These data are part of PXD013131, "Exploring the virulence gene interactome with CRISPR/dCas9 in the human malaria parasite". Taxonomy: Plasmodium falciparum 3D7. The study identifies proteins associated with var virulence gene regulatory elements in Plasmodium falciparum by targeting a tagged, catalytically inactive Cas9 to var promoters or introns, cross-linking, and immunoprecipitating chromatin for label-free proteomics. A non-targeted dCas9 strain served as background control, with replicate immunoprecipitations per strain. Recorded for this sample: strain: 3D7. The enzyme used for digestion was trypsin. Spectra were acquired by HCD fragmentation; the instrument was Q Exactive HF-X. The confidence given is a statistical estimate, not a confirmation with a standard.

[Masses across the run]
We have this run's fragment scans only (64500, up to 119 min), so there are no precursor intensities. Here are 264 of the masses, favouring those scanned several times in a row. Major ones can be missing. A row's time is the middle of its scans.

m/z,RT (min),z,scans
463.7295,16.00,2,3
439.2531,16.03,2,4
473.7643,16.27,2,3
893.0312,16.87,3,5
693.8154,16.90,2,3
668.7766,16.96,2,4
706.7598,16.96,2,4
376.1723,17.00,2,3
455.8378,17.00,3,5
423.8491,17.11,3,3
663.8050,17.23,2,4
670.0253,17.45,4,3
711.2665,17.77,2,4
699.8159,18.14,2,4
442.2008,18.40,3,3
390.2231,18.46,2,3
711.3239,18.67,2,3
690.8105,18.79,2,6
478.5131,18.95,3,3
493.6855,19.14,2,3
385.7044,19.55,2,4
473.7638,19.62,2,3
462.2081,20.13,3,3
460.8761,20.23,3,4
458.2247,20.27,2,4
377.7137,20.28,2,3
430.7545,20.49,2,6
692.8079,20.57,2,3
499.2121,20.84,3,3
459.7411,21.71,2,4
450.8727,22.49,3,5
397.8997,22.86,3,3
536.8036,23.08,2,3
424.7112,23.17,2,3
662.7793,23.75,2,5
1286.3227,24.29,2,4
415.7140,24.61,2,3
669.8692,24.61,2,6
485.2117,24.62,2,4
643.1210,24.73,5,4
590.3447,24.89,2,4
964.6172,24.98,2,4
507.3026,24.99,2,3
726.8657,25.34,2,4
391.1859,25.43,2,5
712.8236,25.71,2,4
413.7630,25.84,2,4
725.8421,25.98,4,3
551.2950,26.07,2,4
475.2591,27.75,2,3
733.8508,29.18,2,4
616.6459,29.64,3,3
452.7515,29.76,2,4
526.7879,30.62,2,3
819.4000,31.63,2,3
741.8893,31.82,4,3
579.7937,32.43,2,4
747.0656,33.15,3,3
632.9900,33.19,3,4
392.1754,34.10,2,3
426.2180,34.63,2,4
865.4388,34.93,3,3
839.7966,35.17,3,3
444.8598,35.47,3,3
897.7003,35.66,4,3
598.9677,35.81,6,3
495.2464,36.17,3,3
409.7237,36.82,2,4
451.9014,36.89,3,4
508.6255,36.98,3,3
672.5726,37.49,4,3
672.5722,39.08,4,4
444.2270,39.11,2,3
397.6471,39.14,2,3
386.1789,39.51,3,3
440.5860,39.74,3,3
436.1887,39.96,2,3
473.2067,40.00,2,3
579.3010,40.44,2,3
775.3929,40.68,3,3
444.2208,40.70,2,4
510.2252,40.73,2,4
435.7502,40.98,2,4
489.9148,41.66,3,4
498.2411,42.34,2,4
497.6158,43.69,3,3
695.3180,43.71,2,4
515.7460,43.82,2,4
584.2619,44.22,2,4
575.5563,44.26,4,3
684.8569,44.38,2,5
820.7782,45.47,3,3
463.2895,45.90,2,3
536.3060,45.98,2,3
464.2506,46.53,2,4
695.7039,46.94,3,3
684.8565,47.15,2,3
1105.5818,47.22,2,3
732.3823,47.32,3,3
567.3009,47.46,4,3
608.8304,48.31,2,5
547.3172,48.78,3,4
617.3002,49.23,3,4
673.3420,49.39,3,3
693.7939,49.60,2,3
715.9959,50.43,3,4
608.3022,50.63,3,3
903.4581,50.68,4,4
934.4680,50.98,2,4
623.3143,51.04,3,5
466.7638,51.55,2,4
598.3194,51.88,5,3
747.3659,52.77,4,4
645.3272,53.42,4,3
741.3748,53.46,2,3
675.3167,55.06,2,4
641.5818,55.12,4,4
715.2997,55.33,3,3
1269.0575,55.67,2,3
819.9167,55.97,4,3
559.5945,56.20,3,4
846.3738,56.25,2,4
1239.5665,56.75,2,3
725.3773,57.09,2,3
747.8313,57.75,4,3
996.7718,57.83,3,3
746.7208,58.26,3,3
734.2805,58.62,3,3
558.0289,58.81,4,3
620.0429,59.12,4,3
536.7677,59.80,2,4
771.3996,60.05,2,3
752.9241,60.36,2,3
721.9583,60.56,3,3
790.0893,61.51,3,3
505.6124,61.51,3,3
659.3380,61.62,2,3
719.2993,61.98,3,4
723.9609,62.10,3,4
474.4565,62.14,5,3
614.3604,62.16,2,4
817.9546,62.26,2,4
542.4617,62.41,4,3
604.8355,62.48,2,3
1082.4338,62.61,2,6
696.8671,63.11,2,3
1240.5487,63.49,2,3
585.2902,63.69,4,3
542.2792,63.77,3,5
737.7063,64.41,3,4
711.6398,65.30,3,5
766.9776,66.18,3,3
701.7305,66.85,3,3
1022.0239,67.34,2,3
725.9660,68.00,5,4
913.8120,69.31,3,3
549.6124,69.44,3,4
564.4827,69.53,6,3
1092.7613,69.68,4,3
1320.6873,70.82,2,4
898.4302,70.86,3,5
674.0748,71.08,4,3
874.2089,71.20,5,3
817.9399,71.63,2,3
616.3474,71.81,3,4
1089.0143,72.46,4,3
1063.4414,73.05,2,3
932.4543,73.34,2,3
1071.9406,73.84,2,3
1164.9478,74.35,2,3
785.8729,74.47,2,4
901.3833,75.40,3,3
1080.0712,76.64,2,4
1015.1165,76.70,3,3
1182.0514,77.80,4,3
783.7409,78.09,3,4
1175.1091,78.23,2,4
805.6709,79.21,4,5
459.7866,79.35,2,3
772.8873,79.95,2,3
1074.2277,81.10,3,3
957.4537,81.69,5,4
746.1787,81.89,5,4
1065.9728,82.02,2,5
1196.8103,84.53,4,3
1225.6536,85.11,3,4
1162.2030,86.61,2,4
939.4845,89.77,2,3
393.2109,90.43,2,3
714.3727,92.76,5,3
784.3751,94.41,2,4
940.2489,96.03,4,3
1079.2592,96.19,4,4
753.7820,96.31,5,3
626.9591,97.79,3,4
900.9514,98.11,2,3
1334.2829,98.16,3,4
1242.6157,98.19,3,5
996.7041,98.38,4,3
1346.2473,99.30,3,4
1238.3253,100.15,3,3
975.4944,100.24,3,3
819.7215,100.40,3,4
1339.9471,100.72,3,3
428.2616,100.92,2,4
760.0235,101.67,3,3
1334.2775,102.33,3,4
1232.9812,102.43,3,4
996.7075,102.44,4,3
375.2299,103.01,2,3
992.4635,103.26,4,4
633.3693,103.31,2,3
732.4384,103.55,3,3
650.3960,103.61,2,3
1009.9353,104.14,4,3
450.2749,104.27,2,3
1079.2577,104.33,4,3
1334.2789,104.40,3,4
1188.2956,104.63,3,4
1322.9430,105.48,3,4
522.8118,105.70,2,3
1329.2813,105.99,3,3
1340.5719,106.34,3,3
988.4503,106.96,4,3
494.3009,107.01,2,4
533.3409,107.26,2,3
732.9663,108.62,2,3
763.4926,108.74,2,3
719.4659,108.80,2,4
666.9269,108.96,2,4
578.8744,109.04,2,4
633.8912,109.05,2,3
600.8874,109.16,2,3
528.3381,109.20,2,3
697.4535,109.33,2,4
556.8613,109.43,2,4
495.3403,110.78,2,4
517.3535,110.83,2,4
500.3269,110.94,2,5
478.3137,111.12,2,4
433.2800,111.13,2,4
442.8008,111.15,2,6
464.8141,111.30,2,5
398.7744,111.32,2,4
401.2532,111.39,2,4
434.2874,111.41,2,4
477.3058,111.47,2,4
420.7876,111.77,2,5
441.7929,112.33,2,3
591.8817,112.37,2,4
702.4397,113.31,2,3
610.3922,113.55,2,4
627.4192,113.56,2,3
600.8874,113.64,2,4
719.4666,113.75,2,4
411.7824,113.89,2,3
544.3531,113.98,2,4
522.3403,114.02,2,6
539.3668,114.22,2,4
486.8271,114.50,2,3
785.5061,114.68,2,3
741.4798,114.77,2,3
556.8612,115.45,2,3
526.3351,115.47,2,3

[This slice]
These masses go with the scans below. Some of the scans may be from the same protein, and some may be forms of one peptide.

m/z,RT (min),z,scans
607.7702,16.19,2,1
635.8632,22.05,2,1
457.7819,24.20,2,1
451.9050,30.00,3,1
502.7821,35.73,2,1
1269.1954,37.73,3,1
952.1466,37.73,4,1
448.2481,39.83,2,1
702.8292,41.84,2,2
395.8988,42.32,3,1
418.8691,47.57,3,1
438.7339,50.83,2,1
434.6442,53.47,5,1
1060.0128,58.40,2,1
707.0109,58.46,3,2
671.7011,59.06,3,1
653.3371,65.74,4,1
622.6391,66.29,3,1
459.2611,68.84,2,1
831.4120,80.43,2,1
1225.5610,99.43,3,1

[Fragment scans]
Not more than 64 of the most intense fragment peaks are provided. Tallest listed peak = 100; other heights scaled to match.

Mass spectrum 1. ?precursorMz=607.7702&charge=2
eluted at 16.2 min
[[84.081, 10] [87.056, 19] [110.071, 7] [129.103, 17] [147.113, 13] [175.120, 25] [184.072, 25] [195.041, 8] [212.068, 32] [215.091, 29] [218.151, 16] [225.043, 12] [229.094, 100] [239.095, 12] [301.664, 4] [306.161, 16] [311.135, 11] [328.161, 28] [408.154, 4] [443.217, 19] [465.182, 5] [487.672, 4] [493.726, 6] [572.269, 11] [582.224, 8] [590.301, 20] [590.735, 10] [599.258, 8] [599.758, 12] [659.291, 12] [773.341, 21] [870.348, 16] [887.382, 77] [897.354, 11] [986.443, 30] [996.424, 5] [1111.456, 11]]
Marked peaks: 229.094 is b2; 887.382 is y7; 212.068 is b2-NH3; 986.443 is y8; 328.161 is b3; 175.120 is y1; 773.341 is y6; 87.056 is a1; 443.217 is y3; 306.161 is y2; 870.348 is y7-NH3; 659.291 is y5; 572.269 is y4; 311.135 is b3-NH3; 599.258 is precursor-NH3^2; 110.071 is imm. H; 493.726 is y8^2
Proposed peptide: NNVNNSEHMR
Certainty: 0.99
Source protein: Uncharacterized protein MAL13P1.336 (MAL13P1.336, Q8ID39)

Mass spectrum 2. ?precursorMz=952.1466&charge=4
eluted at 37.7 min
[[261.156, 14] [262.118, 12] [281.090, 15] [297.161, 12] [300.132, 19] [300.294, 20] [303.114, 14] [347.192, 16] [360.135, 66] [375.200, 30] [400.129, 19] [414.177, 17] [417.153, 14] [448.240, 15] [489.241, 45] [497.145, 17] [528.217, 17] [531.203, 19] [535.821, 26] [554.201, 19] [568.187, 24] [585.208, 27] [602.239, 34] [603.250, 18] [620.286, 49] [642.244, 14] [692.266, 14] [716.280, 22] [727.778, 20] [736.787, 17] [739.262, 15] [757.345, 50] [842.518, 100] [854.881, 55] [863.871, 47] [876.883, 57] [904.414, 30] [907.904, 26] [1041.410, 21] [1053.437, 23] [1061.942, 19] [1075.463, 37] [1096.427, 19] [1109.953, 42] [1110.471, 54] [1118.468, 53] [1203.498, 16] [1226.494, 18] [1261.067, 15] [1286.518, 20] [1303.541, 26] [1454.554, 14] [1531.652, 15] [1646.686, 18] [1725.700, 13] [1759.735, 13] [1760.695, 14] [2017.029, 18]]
Marked peaks: 360.135 is b3; 1118.468 is y19^2; 757.345 is y6; 620.286 is y5; 489.241 is y4; 1109.953 is y19-NH3^2; 602.239 is b6; 904.414 is y7; 375.200 is y3; 585.208 is b6-NH3; 716.280 is b7; 300.132 is internal-NAN; 400.129 is b4-NH3; 531.203 is b5; 603.250 is y5-NH3; 414.177 is internal-NANN; 1531.652 is y13; 303.114 is internal-NMG; 1454.554 is b14-NH3; 261.156 is y2; 417.153 is b4; 1759.735 is y15; 262.118 is internal-NF
Proposed peptide: NNMGNANNNNNNNAVNTNFNNNNNNGNFHMNNNK
Certainty: 0.99
Source protein: Uncharacterized protein MAL13P1.336 (MAL13P1.336, Q8ID39)

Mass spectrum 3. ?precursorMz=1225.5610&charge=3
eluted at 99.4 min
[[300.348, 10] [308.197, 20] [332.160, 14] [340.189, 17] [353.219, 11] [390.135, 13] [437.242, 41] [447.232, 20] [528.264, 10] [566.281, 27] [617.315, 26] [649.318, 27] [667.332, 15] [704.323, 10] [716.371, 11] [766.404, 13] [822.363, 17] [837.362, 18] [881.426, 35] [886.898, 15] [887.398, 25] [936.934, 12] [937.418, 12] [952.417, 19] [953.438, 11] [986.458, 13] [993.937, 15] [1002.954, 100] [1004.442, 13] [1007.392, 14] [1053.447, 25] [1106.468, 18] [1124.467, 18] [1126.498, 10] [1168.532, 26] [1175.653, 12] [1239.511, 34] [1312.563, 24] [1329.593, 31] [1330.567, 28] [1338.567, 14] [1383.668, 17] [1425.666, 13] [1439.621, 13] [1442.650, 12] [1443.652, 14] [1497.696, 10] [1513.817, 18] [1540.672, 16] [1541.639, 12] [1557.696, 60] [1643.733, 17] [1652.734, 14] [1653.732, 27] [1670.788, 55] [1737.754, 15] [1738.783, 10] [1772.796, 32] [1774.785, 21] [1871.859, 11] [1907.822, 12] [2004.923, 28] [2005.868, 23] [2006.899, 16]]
Marked peaks: 1002.954 is y18^2; 1557.696 is b14; 1670.788 is b15; 437.242 is internal-PPLE; 1239.511 is y11; 1772.796 is y32-NH3^2; 1329.593 is b12; 2004.923 is y18; 566.281 is internal-PPLEE; 1653.732 is b15-NH3; 1053.447 is y9; 1312.563 is b12-NH3; 308.197 is internal-LPP; 1106.468 is y10-H2O; 1124.467 is y10; 837.362 is y7; 1643.733 is y29-H2O^2; 340.189 is internal-PLE; 1540.672 is b14-NH3; 993.937 is y18-H2O^2; 667.332 is internal-PPLEET; 1338.567 is y12; 1652.734 is y29^2; 1443.652 is b13 iso1; 1439.621 is y13; 390.135 is internal-MEE; 1425.666 is b13-NH3; 986.458 is b9; 1907.822 is y17; 1442.650 is b13; 353.219 is b4-H2O
Proposed peptide: LGLSIDEEENNDIDLPPLEETVDATDSKMEEVD
Certainty: 0.90
Source protein: Heat shock protein 90 (PF3D7_0708400, Q8IC05)

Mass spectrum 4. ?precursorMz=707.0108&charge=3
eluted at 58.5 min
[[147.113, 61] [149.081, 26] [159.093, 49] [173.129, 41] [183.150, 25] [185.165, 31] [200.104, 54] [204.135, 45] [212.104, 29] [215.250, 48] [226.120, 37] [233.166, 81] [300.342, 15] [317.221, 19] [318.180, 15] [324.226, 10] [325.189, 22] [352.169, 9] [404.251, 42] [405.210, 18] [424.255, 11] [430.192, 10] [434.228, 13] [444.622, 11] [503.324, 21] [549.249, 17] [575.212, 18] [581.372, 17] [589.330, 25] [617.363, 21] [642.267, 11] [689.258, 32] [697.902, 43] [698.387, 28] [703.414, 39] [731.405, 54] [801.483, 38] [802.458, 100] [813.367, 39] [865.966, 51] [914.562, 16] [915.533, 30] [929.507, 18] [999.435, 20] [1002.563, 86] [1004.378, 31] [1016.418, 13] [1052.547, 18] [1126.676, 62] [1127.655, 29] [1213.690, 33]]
Marked peaks: 1002.563 is y10; 147.113 is y1; 731.405 is y7; 204.135 is y2; 404.251 is y4; 1004.378 is b9; 915.533 is y9; 503.324 is y5; 617.363 is y6; 317.221 is y3; 642.267 is b6-H2O; 430.192 is b4
Proposed peptide: VSENTEDNDISLANNVSLGK
Certainty: 0.99
Source protein: Uncharacterized protein MAL13P1.336 (MAL13P1.336, Q8ID39)

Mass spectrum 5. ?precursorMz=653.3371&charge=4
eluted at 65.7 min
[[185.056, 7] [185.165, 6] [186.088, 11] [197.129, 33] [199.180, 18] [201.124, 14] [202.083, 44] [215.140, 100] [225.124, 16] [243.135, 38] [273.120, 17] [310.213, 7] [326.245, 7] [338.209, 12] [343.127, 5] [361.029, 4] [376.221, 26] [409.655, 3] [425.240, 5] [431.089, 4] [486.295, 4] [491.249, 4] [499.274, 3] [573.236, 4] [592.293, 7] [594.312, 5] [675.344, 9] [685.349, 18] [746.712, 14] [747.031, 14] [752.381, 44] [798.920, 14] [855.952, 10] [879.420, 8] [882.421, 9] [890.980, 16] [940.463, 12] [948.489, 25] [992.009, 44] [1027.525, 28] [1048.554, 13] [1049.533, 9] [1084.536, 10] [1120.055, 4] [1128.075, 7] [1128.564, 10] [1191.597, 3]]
Marked peaks: 215.140 is a2; 752.381 is y20^3; 202.083 is internal-SN; 992.009 is y17^2; 243.135 is b2; 1027.525 is y18^2; 376.221 is y3; 948.489 is y16^2; 685.349 is y18^3; 273.120 is internal-SNA; 225.124 is b2-H2O; 890.980 is y15^2; 201.124 is internal-IS; 798.920 is y13^2; 338.209 is b3-H2O; 186.088 is internal-NA; 1084.536 is y9; 592.293 is y5; 1128.075 is y20^2; 425.240 is b4-H2O; 594.312 is y15^3; 491.249 is y4
Proposed peptide: ELISNASDALDKIRYESITDTQK
Certainty: 0.99
Source protein: Heat shock protein 90 (PF3D7_0708400, Q8IC05)

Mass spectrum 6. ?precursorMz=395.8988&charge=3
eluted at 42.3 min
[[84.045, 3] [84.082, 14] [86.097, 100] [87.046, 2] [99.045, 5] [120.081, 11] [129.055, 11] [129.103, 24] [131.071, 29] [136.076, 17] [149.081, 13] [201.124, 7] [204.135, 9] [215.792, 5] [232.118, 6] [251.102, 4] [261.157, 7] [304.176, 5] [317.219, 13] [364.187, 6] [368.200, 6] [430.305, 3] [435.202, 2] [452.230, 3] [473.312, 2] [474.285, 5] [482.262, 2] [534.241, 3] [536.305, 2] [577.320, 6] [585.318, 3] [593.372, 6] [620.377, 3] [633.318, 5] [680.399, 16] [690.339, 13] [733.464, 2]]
Marked peaks: 86.097 is imm. L/I; 129.103 is y1-H2O; 84.082 is imm. K-NH3; 120.081 is imm. F; 261.157 is y2; 620.377 is y5; 452.230 is b4; 733.464 is y6; 536.305 is y9^2; 473.312 is y4; 435.202 is b4-NH3
Proposed peptide: INSHIFVLNK picked at isotope +1
Certainty: 0.90
Source protein: Kelch protein K10 (PF3D7_1022600, Q8IJH9)

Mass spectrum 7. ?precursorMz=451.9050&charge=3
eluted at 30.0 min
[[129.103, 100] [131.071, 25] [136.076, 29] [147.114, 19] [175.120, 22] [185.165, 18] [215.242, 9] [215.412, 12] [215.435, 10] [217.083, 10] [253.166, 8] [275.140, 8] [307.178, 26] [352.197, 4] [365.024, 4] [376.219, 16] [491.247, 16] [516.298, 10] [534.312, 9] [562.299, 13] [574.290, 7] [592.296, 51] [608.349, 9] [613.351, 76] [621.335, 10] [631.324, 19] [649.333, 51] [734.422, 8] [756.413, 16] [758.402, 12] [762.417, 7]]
Relative to scan 5, the neutral mass is about 1256.63 Da lighter. Recurring here: scan 5's y3, y4 and y5.
Marked peaks: 129.103 is y1-H2O; 649.333 is b5; 592.296 is y5; 136.076 is imm. Y; 631.324 is b5-H2O; 147.114 is y1; 491.247 is y4; 376.219 is y3; 562.299 is b4; 621.335 is a5; 253.166 is b2-NH3; 734.422 is a6; 574.290 is y5-H2O; 762.417 is b6
Proposed peptide: IRYESITDTQK
Certainty: 0.99
Source protein: Heat shock protein 90 (PF3D7_0708400, Q8IC05)

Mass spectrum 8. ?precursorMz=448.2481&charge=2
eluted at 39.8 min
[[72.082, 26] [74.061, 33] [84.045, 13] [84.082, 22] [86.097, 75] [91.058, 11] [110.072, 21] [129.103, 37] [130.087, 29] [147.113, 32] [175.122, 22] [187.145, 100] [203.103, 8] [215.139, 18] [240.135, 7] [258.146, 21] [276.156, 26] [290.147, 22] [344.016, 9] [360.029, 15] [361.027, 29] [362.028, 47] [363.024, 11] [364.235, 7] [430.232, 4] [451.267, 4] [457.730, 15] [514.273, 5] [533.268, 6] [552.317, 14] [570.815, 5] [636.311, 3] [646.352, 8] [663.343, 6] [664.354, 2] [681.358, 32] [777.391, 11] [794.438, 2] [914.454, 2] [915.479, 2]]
Marked peaks: 187.145 is a2; 86.097 is imm. L/I; 74.061 is a1; 681.358 is y5; 175.122 is y1; 215.139 is b2; 552.317 is y4; 84.045 is imm. E-H2O; 663.343 is y5-H2O; 451.267 is y3; 794.438 is y6
Proposed peptide: TLETYIR
Certainty: 0.98
Source protein: Replication factor C subunit 5, putative (PF3D7_1111100, Q8IIQ1)
Probably co-isolated: TTLLHMLKDDR [z=3] - 203.103 is b2; 290.147 is y2; 533.268 is y4; 646.352 is y5; 777.391 is y6; 914.454 is y7

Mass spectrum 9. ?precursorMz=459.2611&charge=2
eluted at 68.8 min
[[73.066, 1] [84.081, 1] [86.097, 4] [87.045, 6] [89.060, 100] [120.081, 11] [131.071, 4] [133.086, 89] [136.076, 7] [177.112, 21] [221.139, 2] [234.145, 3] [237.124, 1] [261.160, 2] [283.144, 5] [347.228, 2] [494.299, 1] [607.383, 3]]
Marked peaks: 120.081 is imm. F; 136.076 is imm. Y; 283.144 is a2; 86.097 is imm. L/I; 234.145 is y2; 607.383 is y5; 347.228 is y3; 84.081 is imm. K-NH3; 494.299 is y4
Proposed peptide: YFLFLSK
Certainty: 0.90
Source protein: Uncharacterized protein (PF3D7_1450500, Q8IKX1)

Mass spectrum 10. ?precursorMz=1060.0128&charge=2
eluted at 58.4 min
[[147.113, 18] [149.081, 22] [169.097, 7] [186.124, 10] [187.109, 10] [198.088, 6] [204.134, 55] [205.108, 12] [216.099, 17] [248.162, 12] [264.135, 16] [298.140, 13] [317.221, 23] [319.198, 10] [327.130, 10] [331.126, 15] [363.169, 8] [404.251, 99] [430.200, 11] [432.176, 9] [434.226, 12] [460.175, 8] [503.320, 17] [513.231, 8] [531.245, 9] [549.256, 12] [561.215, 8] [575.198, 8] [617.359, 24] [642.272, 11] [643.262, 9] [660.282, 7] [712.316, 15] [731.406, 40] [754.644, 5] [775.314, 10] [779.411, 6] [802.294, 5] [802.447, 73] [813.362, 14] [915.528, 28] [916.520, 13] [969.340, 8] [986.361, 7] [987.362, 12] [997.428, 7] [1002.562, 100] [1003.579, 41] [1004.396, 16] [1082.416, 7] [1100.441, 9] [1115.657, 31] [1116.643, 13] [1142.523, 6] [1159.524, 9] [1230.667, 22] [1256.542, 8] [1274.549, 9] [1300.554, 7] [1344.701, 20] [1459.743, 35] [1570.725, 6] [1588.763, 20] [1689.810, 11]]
The same neutral mass as scan 4, at another charge and at about the same time. The peaks in common include scan 4's y2, y3, y4, y5, y6, y7, y9 and y10.
Marked peaks: 1002.562 is y10; 404.251 is y4; 802.447 is y8; 204.134 is y2; 731.406 is y7; 1459.743 is y14; 1115.657 is y11; 915.528 is y9; 617.359 is y6; 317.221 is y3; 1230.667 is y12; 1588.763 is y15; 1344.701 is y13; 147.113 is y1; 503.320 is y5; 216.099 is internal-NT; 1004.396 is b9; 331.126 is internal-SEN; 298.140 is b3-H2O; 987.362 is b9-NH3; 430.200 is b4; 642.272 is b6-H2O; 1689.810 is y16; 186.124 is y2-H2O; 775.314 is b7; 187.109 is b2; 432.176 is internal-SENT; 531.245 is b5; 643.262 is b6-NH3; 1100.441 is b10-NH3; 513.231 is b5-H2O; 986.361 is b9-H2O; 169.097 is b2-H2O; 1300.554 is b12-NH3; 660.282 is b6; 198.088 is internal-NT-H2O
Proposed peptide: VSENTEDNDISLANNVSLGK
Certainty: 0.99
Source protein: Uncharacterized protein MAL13P1.336 (MAL13P1.336, Q8ID39)

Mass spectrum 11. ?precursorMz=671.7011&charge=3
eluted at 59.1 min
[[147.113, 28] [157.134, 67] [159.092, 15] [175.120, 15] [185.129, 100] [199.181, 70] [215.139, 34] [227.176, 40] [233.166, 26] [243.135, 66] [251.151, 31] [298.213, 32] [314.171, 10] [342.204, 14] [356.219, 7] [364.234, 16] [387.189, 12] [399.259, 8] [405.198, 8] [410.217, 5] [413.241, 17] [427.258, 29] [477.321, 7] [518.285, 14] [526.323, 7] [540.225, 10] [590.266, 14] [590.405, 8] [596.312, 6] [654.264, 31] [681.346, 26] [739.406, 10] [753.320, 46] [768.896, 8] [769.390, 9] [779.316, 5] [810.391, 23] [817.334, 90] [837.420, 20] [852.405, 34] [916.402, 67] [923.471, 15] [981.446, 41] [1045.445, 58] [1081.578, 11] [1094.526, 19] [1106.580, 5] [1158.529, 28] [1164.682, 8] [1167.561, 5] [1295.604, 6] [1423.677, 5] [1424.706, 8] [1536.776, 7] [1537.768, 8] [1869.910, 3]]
Marked peaks: 199.181 is a2; 227.176 is b2; 147.113 is y1; 681.346 is y5; 810.391 is y6; 837.420 is y13^2; 364.234 is internal-ILH; 923.471 is y7; 518.285 is y4; 387.189 is y3-H2O; 739.406 is b12-H2O^2; 768.896 is y12^2; 405.198 is y3; 1537.768 is y12 iso1; 590.405 is b5; 1536.776 is y12; 477.321 is b4; 596.312 is y14^3; 1295.604 is y10; 1423.677 is y11
Proposed peptide: IILHLKEDQLEYLEEK
Certainty: 0.99
Source protein: Heat shock protein 90 (PF3D7_0708400, Q8IC05)

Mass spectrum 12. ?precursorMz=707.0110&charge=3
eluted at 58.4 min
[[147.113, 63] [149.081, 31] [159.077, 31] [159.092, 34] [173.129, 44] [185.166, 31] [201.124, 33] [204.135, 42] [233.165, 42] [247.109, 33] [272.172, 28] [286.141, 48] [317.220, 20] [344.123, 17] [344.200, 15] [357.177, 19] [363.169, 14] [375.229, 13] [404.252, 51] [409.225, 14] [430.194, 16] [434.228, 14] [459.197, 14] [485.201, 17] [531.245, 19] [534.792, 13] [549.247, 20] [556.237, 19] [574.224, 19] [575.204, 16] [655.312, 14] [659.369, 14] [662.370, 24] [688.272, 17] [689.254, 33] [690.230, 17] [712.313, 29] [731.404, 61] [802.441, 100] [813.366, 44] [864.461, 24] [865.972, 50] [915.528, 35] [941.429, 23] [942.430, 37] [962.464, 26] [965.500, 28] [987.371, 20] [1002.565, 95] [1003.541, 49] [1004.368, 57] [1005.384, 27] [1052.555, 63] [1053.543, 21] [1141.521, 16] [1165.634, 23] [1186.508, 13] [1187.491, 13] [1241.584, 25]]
The same neutral mass as scan 10, in a different charge state and at about the same time. Shared peaks include scan 10's y1, y2, y3, y4, y7, y8, y9 and y10.
Marked peaks: 802.441 is y8; 1002.565 is y10; 147.113 is y1; 731.404 is y7; 1004.368 is b9; 404.252 is y4; 204.135 is y2; 915.528 is y9; 317.220 is y3; 531.245 is b5; 430.194 is b4
Proposed peptide: VSENTEDNDISLANNVSLGK
Certainty: 0.99
Source protein: Uncharacterized protein MAL13P1.336 (MAL13P1.336, Q8ID39)

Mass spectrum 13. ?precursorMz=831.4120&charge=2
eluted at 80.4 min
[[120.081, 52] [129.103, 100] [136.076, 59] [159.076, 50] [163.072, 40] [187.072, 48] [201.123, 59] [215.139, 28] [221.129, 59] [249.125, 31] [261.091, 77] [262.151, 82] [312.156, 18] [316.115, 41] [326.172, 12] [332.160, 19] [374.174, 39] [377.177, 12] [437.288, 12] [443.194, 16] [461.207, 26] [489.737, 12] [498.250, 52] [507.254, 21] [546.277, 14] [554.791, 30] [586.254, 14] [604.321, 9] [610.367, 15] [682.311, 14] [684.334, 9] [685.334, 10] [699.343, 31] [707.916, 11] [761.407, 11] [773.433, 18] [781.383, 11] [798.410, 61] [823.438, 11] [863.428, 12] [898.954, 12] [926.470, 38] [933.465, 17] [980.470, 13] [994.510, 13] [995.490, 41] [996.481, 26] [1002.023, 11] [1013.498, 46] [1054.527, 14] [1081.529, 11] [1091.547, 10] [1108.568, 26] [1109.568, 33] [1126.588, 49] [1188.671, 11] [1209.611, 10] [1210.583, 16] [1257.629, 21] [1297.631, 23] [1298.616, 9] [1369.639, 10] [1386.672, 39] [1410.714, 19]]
Marked peaks: 798.410 is b7; 498.250 is b9-H2O^2; 1126.588 is b10; 1013.498 is b9; 995.490 is b9-H2O; 163.072 is y2; 374.174 is internal-IME; 1386.672 is b12; 926.470 is b8; 1109.568 is b10-NH3; 699.343 is b6; 554.791 is b10-H2O^2; 996.481 is b9-NH3; 461.207 is internal-SIME; 1108.568 is b10-H2O; 507.254 is b9^2; 1257.629 is b11; 586.254 is b5; 682.311 is b6-NH3; 781.383 is b7-NH3; 1369.639 is b12-NH3
Proposed peptide: KNNNDLVQSIMELSG
Certainty: 0.99
Source protein: Nascent polypeptide-associated complex subunit alpha, putative (PF3D7_0621800, C6KT55)

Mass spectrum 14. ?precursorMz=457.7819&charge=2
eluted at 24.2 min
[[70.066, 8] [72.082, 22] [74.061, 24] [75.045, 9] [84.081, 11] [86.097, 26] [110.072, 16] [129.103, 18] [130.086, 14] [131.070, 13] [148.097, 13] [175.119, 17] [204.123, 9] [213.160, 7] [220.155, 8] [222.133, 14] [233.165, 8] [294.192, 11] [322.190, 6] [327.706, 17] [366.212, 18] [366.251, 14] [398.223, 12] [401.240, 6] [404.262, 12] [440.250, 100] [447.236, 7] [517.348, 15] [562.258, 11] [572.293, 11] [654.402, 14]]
Marked peaks: 86.097 is imm. L/I; 74.061 is imm. T; 175.119 is y1; 327.706 is y5^2; 110.072 is imm. H; 517.348 is y4; 654.402 is y5; 404.262 is y3; 398.223 is b3; 84.081 is imm. K-NH3; 233.165 is a2; 401.240 is y6^2
Proposed peptide: IFHITKR
Certainty: 0.90
Source protein: 60S ribosomal protein L21 (PF3D7_1426000, Q8ILK3)

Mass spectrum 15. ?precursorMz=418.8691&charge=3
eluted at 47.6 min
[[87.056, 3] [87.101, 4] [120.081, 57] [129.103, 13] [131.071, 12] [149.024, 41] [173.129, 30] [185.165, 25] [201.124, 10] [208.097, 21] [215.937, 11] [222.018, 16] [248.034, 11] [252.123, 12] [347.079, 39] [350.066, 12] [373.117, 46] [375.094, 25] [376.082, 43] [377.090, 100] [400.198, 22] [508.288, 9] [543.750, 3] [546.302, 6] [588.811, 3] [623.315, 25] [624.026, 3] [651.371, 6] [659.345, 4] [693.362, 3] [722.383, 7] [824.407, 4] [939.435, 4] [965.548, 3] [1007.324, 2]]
Marked peaks: 120.081 is imm. F; 129.103 is y1-H2O; 546.302 is y4; 939.435 is y7; 824.407 is y6; 693.362 is y5; 87.056 is imm. N; 543.750 is y8^2
Proposed peptide: APFDMFENRK
Certainty: 0.90
Source protein: Heat shock protein 90 (PF3D7_0708400, Q8IC05)

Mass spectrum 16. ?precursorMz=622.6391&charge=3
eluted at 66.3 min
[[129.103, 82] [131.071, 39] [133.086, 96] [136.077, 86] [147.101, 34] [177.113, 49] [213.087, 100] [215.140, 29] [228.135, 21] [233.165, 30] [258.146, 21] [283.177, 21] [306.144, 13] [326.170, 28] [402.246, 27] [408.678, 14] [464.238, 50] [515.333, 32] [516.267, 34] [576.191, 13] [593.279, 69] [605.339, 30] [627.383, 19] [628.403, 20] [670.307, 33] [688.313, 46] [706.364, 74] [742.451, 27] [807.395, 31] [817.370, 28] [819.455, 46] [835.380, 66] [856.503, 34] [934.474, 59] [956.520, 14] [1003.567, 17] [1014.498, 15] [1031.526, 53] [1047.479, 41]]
Marked peaks: 213.087 is internal-PD; 129.103 is y1-H2O; 706.364 is y6; 593.279 is y5; 835.380 is b7; 934.474 is y8; 1031.526 is y9; 464.238 is y4; 688.313 is b6; 819.455 is y7; 1047.479 is b9; 516.267 is y9^2; 670.307 is b6-H2O; 807.395 is a7; 817.370 is b7-H2O; 326.170 is internal-PDL; 258.146 is y2-H2O; 1014.498 is y9-NH3
Proposed peptide: KIDDESFPDLLESTEK
Certainty: 0.90
Source protein: Uncharacterized protein MAL13P1.336 (MAL13P1.336, Q8ID39)

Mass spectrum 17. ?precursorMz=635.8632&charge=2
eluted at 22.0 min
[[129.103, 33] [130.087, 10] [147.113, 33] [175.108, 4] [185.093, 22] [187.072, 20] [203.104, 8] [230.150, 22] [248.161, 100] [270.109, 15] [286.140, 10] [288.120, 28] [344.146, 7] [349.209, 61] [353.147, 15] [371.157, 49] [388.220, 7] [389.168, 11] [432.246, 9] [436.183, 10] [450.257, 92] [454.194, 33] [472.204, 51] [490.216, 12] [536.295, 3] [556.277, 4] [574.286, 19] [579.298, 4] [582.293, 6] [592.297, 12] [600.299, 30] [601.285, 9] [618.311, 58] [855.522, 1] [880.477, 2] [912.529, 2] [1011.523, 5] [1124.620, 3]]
Marked peaks: 129.103 is y1-H2O; 147.113 is y1; 230.150 is b2; 130.087 is y1-NH3; 1011.523 is b10; 1124.620 is b11; 912.529 is y9; 880.477 is b9; 855.522 is y8
Proposed peptide: KTEGPKPAAMIK
Certainty: 0.90
Source protein: 60S ribosomal protein L21 (PF3D7_1426000, Q8ILK3)

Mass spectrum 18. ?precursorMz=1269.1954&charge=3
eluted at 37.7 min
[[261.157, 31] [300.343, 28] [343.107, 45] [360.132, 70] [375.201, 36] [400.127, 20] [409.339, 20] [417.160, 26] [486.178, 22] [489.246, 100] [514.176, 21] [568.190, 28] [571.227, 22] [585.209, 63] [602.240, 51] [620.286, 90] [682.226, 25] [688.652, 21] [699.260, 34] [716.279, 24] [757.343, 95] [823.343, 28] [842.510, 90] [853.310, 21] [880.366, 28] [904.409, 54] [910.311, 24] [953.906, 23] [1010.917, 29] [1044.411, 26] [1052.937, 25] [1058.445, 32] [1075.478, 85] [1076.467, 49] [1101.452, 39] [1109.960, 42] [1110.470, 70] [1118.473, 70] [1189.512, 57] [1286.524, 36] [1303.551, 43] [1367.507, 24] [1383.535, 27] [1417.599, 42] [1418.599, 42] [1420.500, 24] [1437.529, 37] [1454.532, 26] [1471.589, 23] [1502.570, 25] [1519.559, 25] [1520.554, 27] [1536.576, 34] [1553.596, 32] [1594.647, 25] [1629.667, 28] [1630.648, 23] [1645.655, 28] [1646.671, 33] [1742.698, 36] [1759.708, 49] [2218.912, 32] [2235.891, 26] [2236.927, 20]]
Same neutral mass as scan 2, in a different charge state and at about the same time. The peaks in common include scan 2's y2, y3, y4, y5, y6, y7, y15 and y19^2.
Marked peaks: 489.246 is y4; 757.343 is y6; 620.286 is y5; 1075.478 is y9; 360.132 is b3; 1118.473 is y19^2; 1110.470 is y19-NH3^2 iso1; 585.209 is b6-NH3; 1189.512 is y10; 904.409 is y7; 602.240 is b6; 1759.708 is y15; 343.107 is b3-NH3; 1303.551 is y11; 1418.599 is y12 iso1; 1417.599 is y12; 1109.960 is y19-NH3^2; 1286.524 is y11-NH3; 375.201 is y3; 1742.698 is y15-NH3; 699.260 is b7-NH3; 1058.445 is y9-NH3; 1553.596 is b15-NH3; 2218.912 is y19-NH3; 261.157 is y2; 1010.917 is y17^2; 880.366 is y15^2; 1629.667 is y29-NH3^2; 823.343 is y14^2; 1383.535 is b13-NH3; 2235.891 is y19; 417.160 is b4; 1454.532 is b14-NH3; 1052.937 is y18-NH3^2; 716.279 is b7; 953.906 is y16^2; 1471.589 is b14; 514.176 is b5-NH3; 400.127 is b4-NH3
Proposed peptide: NNMGNANNNNNNNAVNTNFNNNNNNGNFHMNNNK
Certainty: 0.99
Source protein: Uncharacterized protein MAL13P1.336 (MAL13P1.336, Q8ID39)

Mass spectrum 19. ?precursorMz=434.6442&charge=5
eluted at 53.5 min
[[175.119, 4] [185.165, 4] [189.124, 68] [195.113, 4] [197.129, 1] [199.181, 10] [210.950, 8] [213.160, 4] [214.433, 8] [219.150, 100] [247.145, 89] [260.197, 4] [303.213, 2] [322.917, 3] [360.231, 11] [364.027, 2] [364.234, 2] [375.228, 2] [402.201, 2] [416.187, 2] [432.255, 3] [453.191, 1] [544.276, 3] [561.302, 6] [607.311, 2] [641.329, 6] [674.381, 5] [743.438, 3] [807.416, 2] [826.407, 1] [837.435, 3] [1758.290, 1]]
Against scan 11, this peptide measures about 156.10 Da heavier. Shifted by that mass: that scan's y1 to 303.213 (y2 here), y3 to 561.302 (y4 here), y4 to 674.381 (y5 here).
Marked peaks: 199.181 is a2; 561.302 is y4; 674.381 is y5; 175.119 is y1; 432.255 is y3; 544.276 is y4-NH3; 303.213 is y2
Proposed peptide: IILHLKEDQLEYLEEKR
Certainty: 0.90
Source protein: Heat shock protein 90 (PF3D7_0708400, Q8IC05)

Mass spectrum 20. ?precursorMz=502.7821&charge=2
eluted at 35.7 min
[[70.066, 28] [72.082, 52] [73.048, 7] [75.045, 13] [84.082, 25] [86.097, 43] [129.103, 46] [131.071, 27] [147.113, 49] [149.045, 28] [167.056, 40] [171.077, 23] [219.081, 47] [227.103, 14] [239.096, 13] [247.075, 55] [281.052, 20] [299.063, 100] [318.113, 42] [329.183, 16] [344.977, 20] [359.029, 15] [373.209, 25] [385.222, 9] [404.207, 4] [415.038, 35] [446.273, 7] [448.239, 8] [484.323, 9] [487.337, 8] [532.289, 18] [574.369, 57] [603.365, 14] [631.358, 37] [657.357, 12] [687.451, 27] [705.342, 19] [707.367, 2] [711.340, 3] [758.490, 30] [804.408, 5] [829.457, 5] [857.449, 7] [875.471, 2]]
Marked peaks: 574.369 is y5; 247.075 is b2; 147.113 is y1; 219.081 is a2; 129.103 is y1-H2O; 86.097 is imm. L/I; 318.113 is b3; 758.490 is y7; 687.451 is y6; 84.082 is imm. K-NH3; 487.337 is y4
Proposed peptide: DMAISALRK
Certainty: 0.99
Source protein: Nascent polypeptide-associated complex subunit alpha, putative (PF3D7_0621800, C6KT55)

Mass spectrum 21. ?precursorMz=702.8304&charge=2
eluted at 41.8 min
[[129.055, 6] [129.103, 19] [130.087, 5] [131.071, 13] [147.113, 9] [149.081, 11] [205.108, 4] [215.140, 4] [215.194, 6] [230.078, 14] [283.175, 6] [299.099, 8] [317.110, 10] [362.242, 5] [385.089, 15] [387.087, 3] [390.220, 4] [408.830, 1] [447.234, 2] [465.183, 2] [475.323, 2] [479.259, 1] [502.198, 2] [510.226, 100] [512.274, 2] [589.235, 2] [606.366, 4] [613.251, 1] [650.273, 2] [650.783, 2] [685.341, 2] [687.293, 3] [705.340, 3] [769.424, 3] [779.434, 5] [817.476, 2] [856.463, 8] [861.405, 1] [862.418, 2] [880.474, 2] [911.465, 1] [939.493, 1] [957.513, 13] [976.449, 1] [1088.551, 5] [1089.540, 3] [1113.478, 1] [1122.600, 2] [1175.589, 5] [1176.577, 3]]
Marked peaks: 129.103 is y1-H2O; 230.078 is b2; 957.513 is y8; 317.110 is b3; 147.113 is y1; 299.099 is b3-H2O; 856.463 is y7; 1088.551 is y9; 130.087 is y1-NH3; 362.242 is y3; 1175.589 is y10; 606.366 is y5; 769.424 is y6; 475.323 is y4; 479.259 is y8^2; 939.493 is y8-H2O
Proposed peptide: DNSMTSYMLSKK
Certainty: 0.99
Source protein: Heat shock protein 90 (PF3D7_0708400, Q8IC05)

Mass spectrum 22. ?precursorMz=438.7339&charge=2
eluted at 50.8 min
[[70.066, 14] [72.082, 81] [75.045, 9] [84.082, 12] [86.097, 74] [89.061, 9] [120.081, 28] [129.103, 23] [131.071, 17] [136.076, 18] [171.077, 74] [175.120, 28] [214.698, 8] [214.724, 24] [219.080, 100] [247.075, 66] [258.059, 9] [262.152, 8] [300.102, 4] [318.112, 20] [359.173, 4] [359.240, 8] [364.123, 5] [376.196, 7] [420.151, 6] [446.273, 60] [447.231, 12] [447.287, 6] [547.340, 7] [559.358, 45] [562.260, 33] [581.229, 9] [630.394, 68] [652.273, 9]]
Against scan 20, the neutral mass is about 128.10 Da lighter. The peaks in common include scan 20's b2 and b3. Shifted by that mass: scan 20's y4 to 359.240 (y3 here), y5 to 446.273 (y4 here), y6 to 559.358 (y5 here), y7 to 630.394 (y6 here).
Marked peaks: 219.080 is a2; 86.097 is imm. L/I; 630.394 is y6; 247.075 is b2; 446.273 is y4; 559.358 is y5; 175.120 is y1; 318.112 is b3; 359.240 is y3; 300.102 is b3-H2O
Proposed peptide: DMAISALR
Certainty: 0.99
Source protein: Nascent polypeptide-associated complex subunit alpha, putative (PF3D7_0621800, C6KT55)

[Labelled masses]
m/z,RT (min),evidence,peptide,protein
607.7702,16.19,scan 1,NNVNNSEHMR,MAL13P1.336
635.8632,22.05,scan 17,KTEGPKPAAMIK,60S ribosomal protein L21 (Q8ILK3)
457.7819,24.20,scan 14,IFHITKR,60S ribosomal protein L21 (Q8ILK3)
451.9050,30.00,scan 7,IRYESITDTQK,Heat shock protein 90 (Q8IC05)
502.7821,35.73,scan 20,DMAISALRK,"Nascent polypeptide-associated complex subunit alpha, putative (C6KT55)"
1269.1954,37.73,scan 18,NNMGNANNNNNNNAVNTNFNNNNNNGNFHMNNNK,MAL13P1.336
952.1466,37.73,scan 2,NNMGNANNNNNNNAVNTNFNNNNNNGNFHMNNNK,MAL13P1.336
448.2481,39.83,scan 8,TLETYIR,"Replication factor C subunit 5, putative (Q8IIQ1)"
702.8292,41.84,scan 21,DNSMTSYMLSKK,Heat shock protein 90 (Q8IC05)
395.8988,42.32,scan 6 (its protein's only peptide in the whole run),INSHIFVLNK picked at isotope +1,Kelch protein K10 (Q8IJH9) (rests on one peptide)
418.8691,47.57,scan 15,APFDMFENRK,Heat shock protein 90 (Q8IC05)
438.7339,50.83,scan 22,DMAISALR,"Nascent polypeptide-associated complex subunit alpha, putative (C6KT55)"
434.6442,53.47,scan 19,IILHLKEDQLEYLEEKR,Heat shock protein 90 (Q8IC05)
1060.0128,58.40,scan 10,VSENTEDNDISLANNVSLGK,MAL13P1.336
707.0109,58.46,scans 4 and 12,VSENTEDNDISLANNVSLGK,MAL13P1.336
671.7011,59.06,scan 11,IILHLKEDQLEYLEEK,Heat shock protein 90 (Q8IC05)
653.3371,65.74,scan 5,ELISNASDALDKIRYESITDTQK,Heat shock protein 90 (Q8IC05)
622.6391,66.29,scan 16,KIDDESFPDLLESTEK,MAL13P1.336
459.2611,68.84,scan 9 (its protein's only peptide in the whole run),YFLFLSK,Uncharacterized protein (Q8IKX1) (rests on one peptide)
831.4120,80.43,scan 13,KNNNDLVQSIMELSG,"Nascent polypeptide-associated complex subunit alpha, putative (C6KT55)"
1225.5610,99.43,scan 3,LGLSIDEEENNDIDLPPLEETVDATDSKMEEVD,Heat shock protein 90 (Q8IC05)

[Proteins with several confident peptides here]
- Scans 1, 2, 4, 10, 12, 16 and 18: 4 peptides of Uncharacterized protein MAL13P1.336 (MAL13P1.336, Q8ID39). These scans cover residues 32-51, 103-118, 326-335 and 623-656 of its 685 residues.
- Scans 3, 5, 7, 11, 15, 19 and 21: 7 peptides of Heat shock protein 90 (PF3D7_0708400, Q8IC05). These scans cover residues 33-55, 173-189, 366-375, 640-651 and 713-745 of its 745 residues.
- Scans 13, 20 and 22: 3 peptides of Nascent polypeptide-associated complex subunit alpha, putative (PF3D7_0621800, C6KT55). These scans cover residues 162-184 of its 184 residues.
- Scans 14 and 17: 2 peptides of 60S ribosomal protein L21 (PF3D7_1426000, Q8ILK3). These scans cover residues 65-71 and 132-143 of its 161 residues.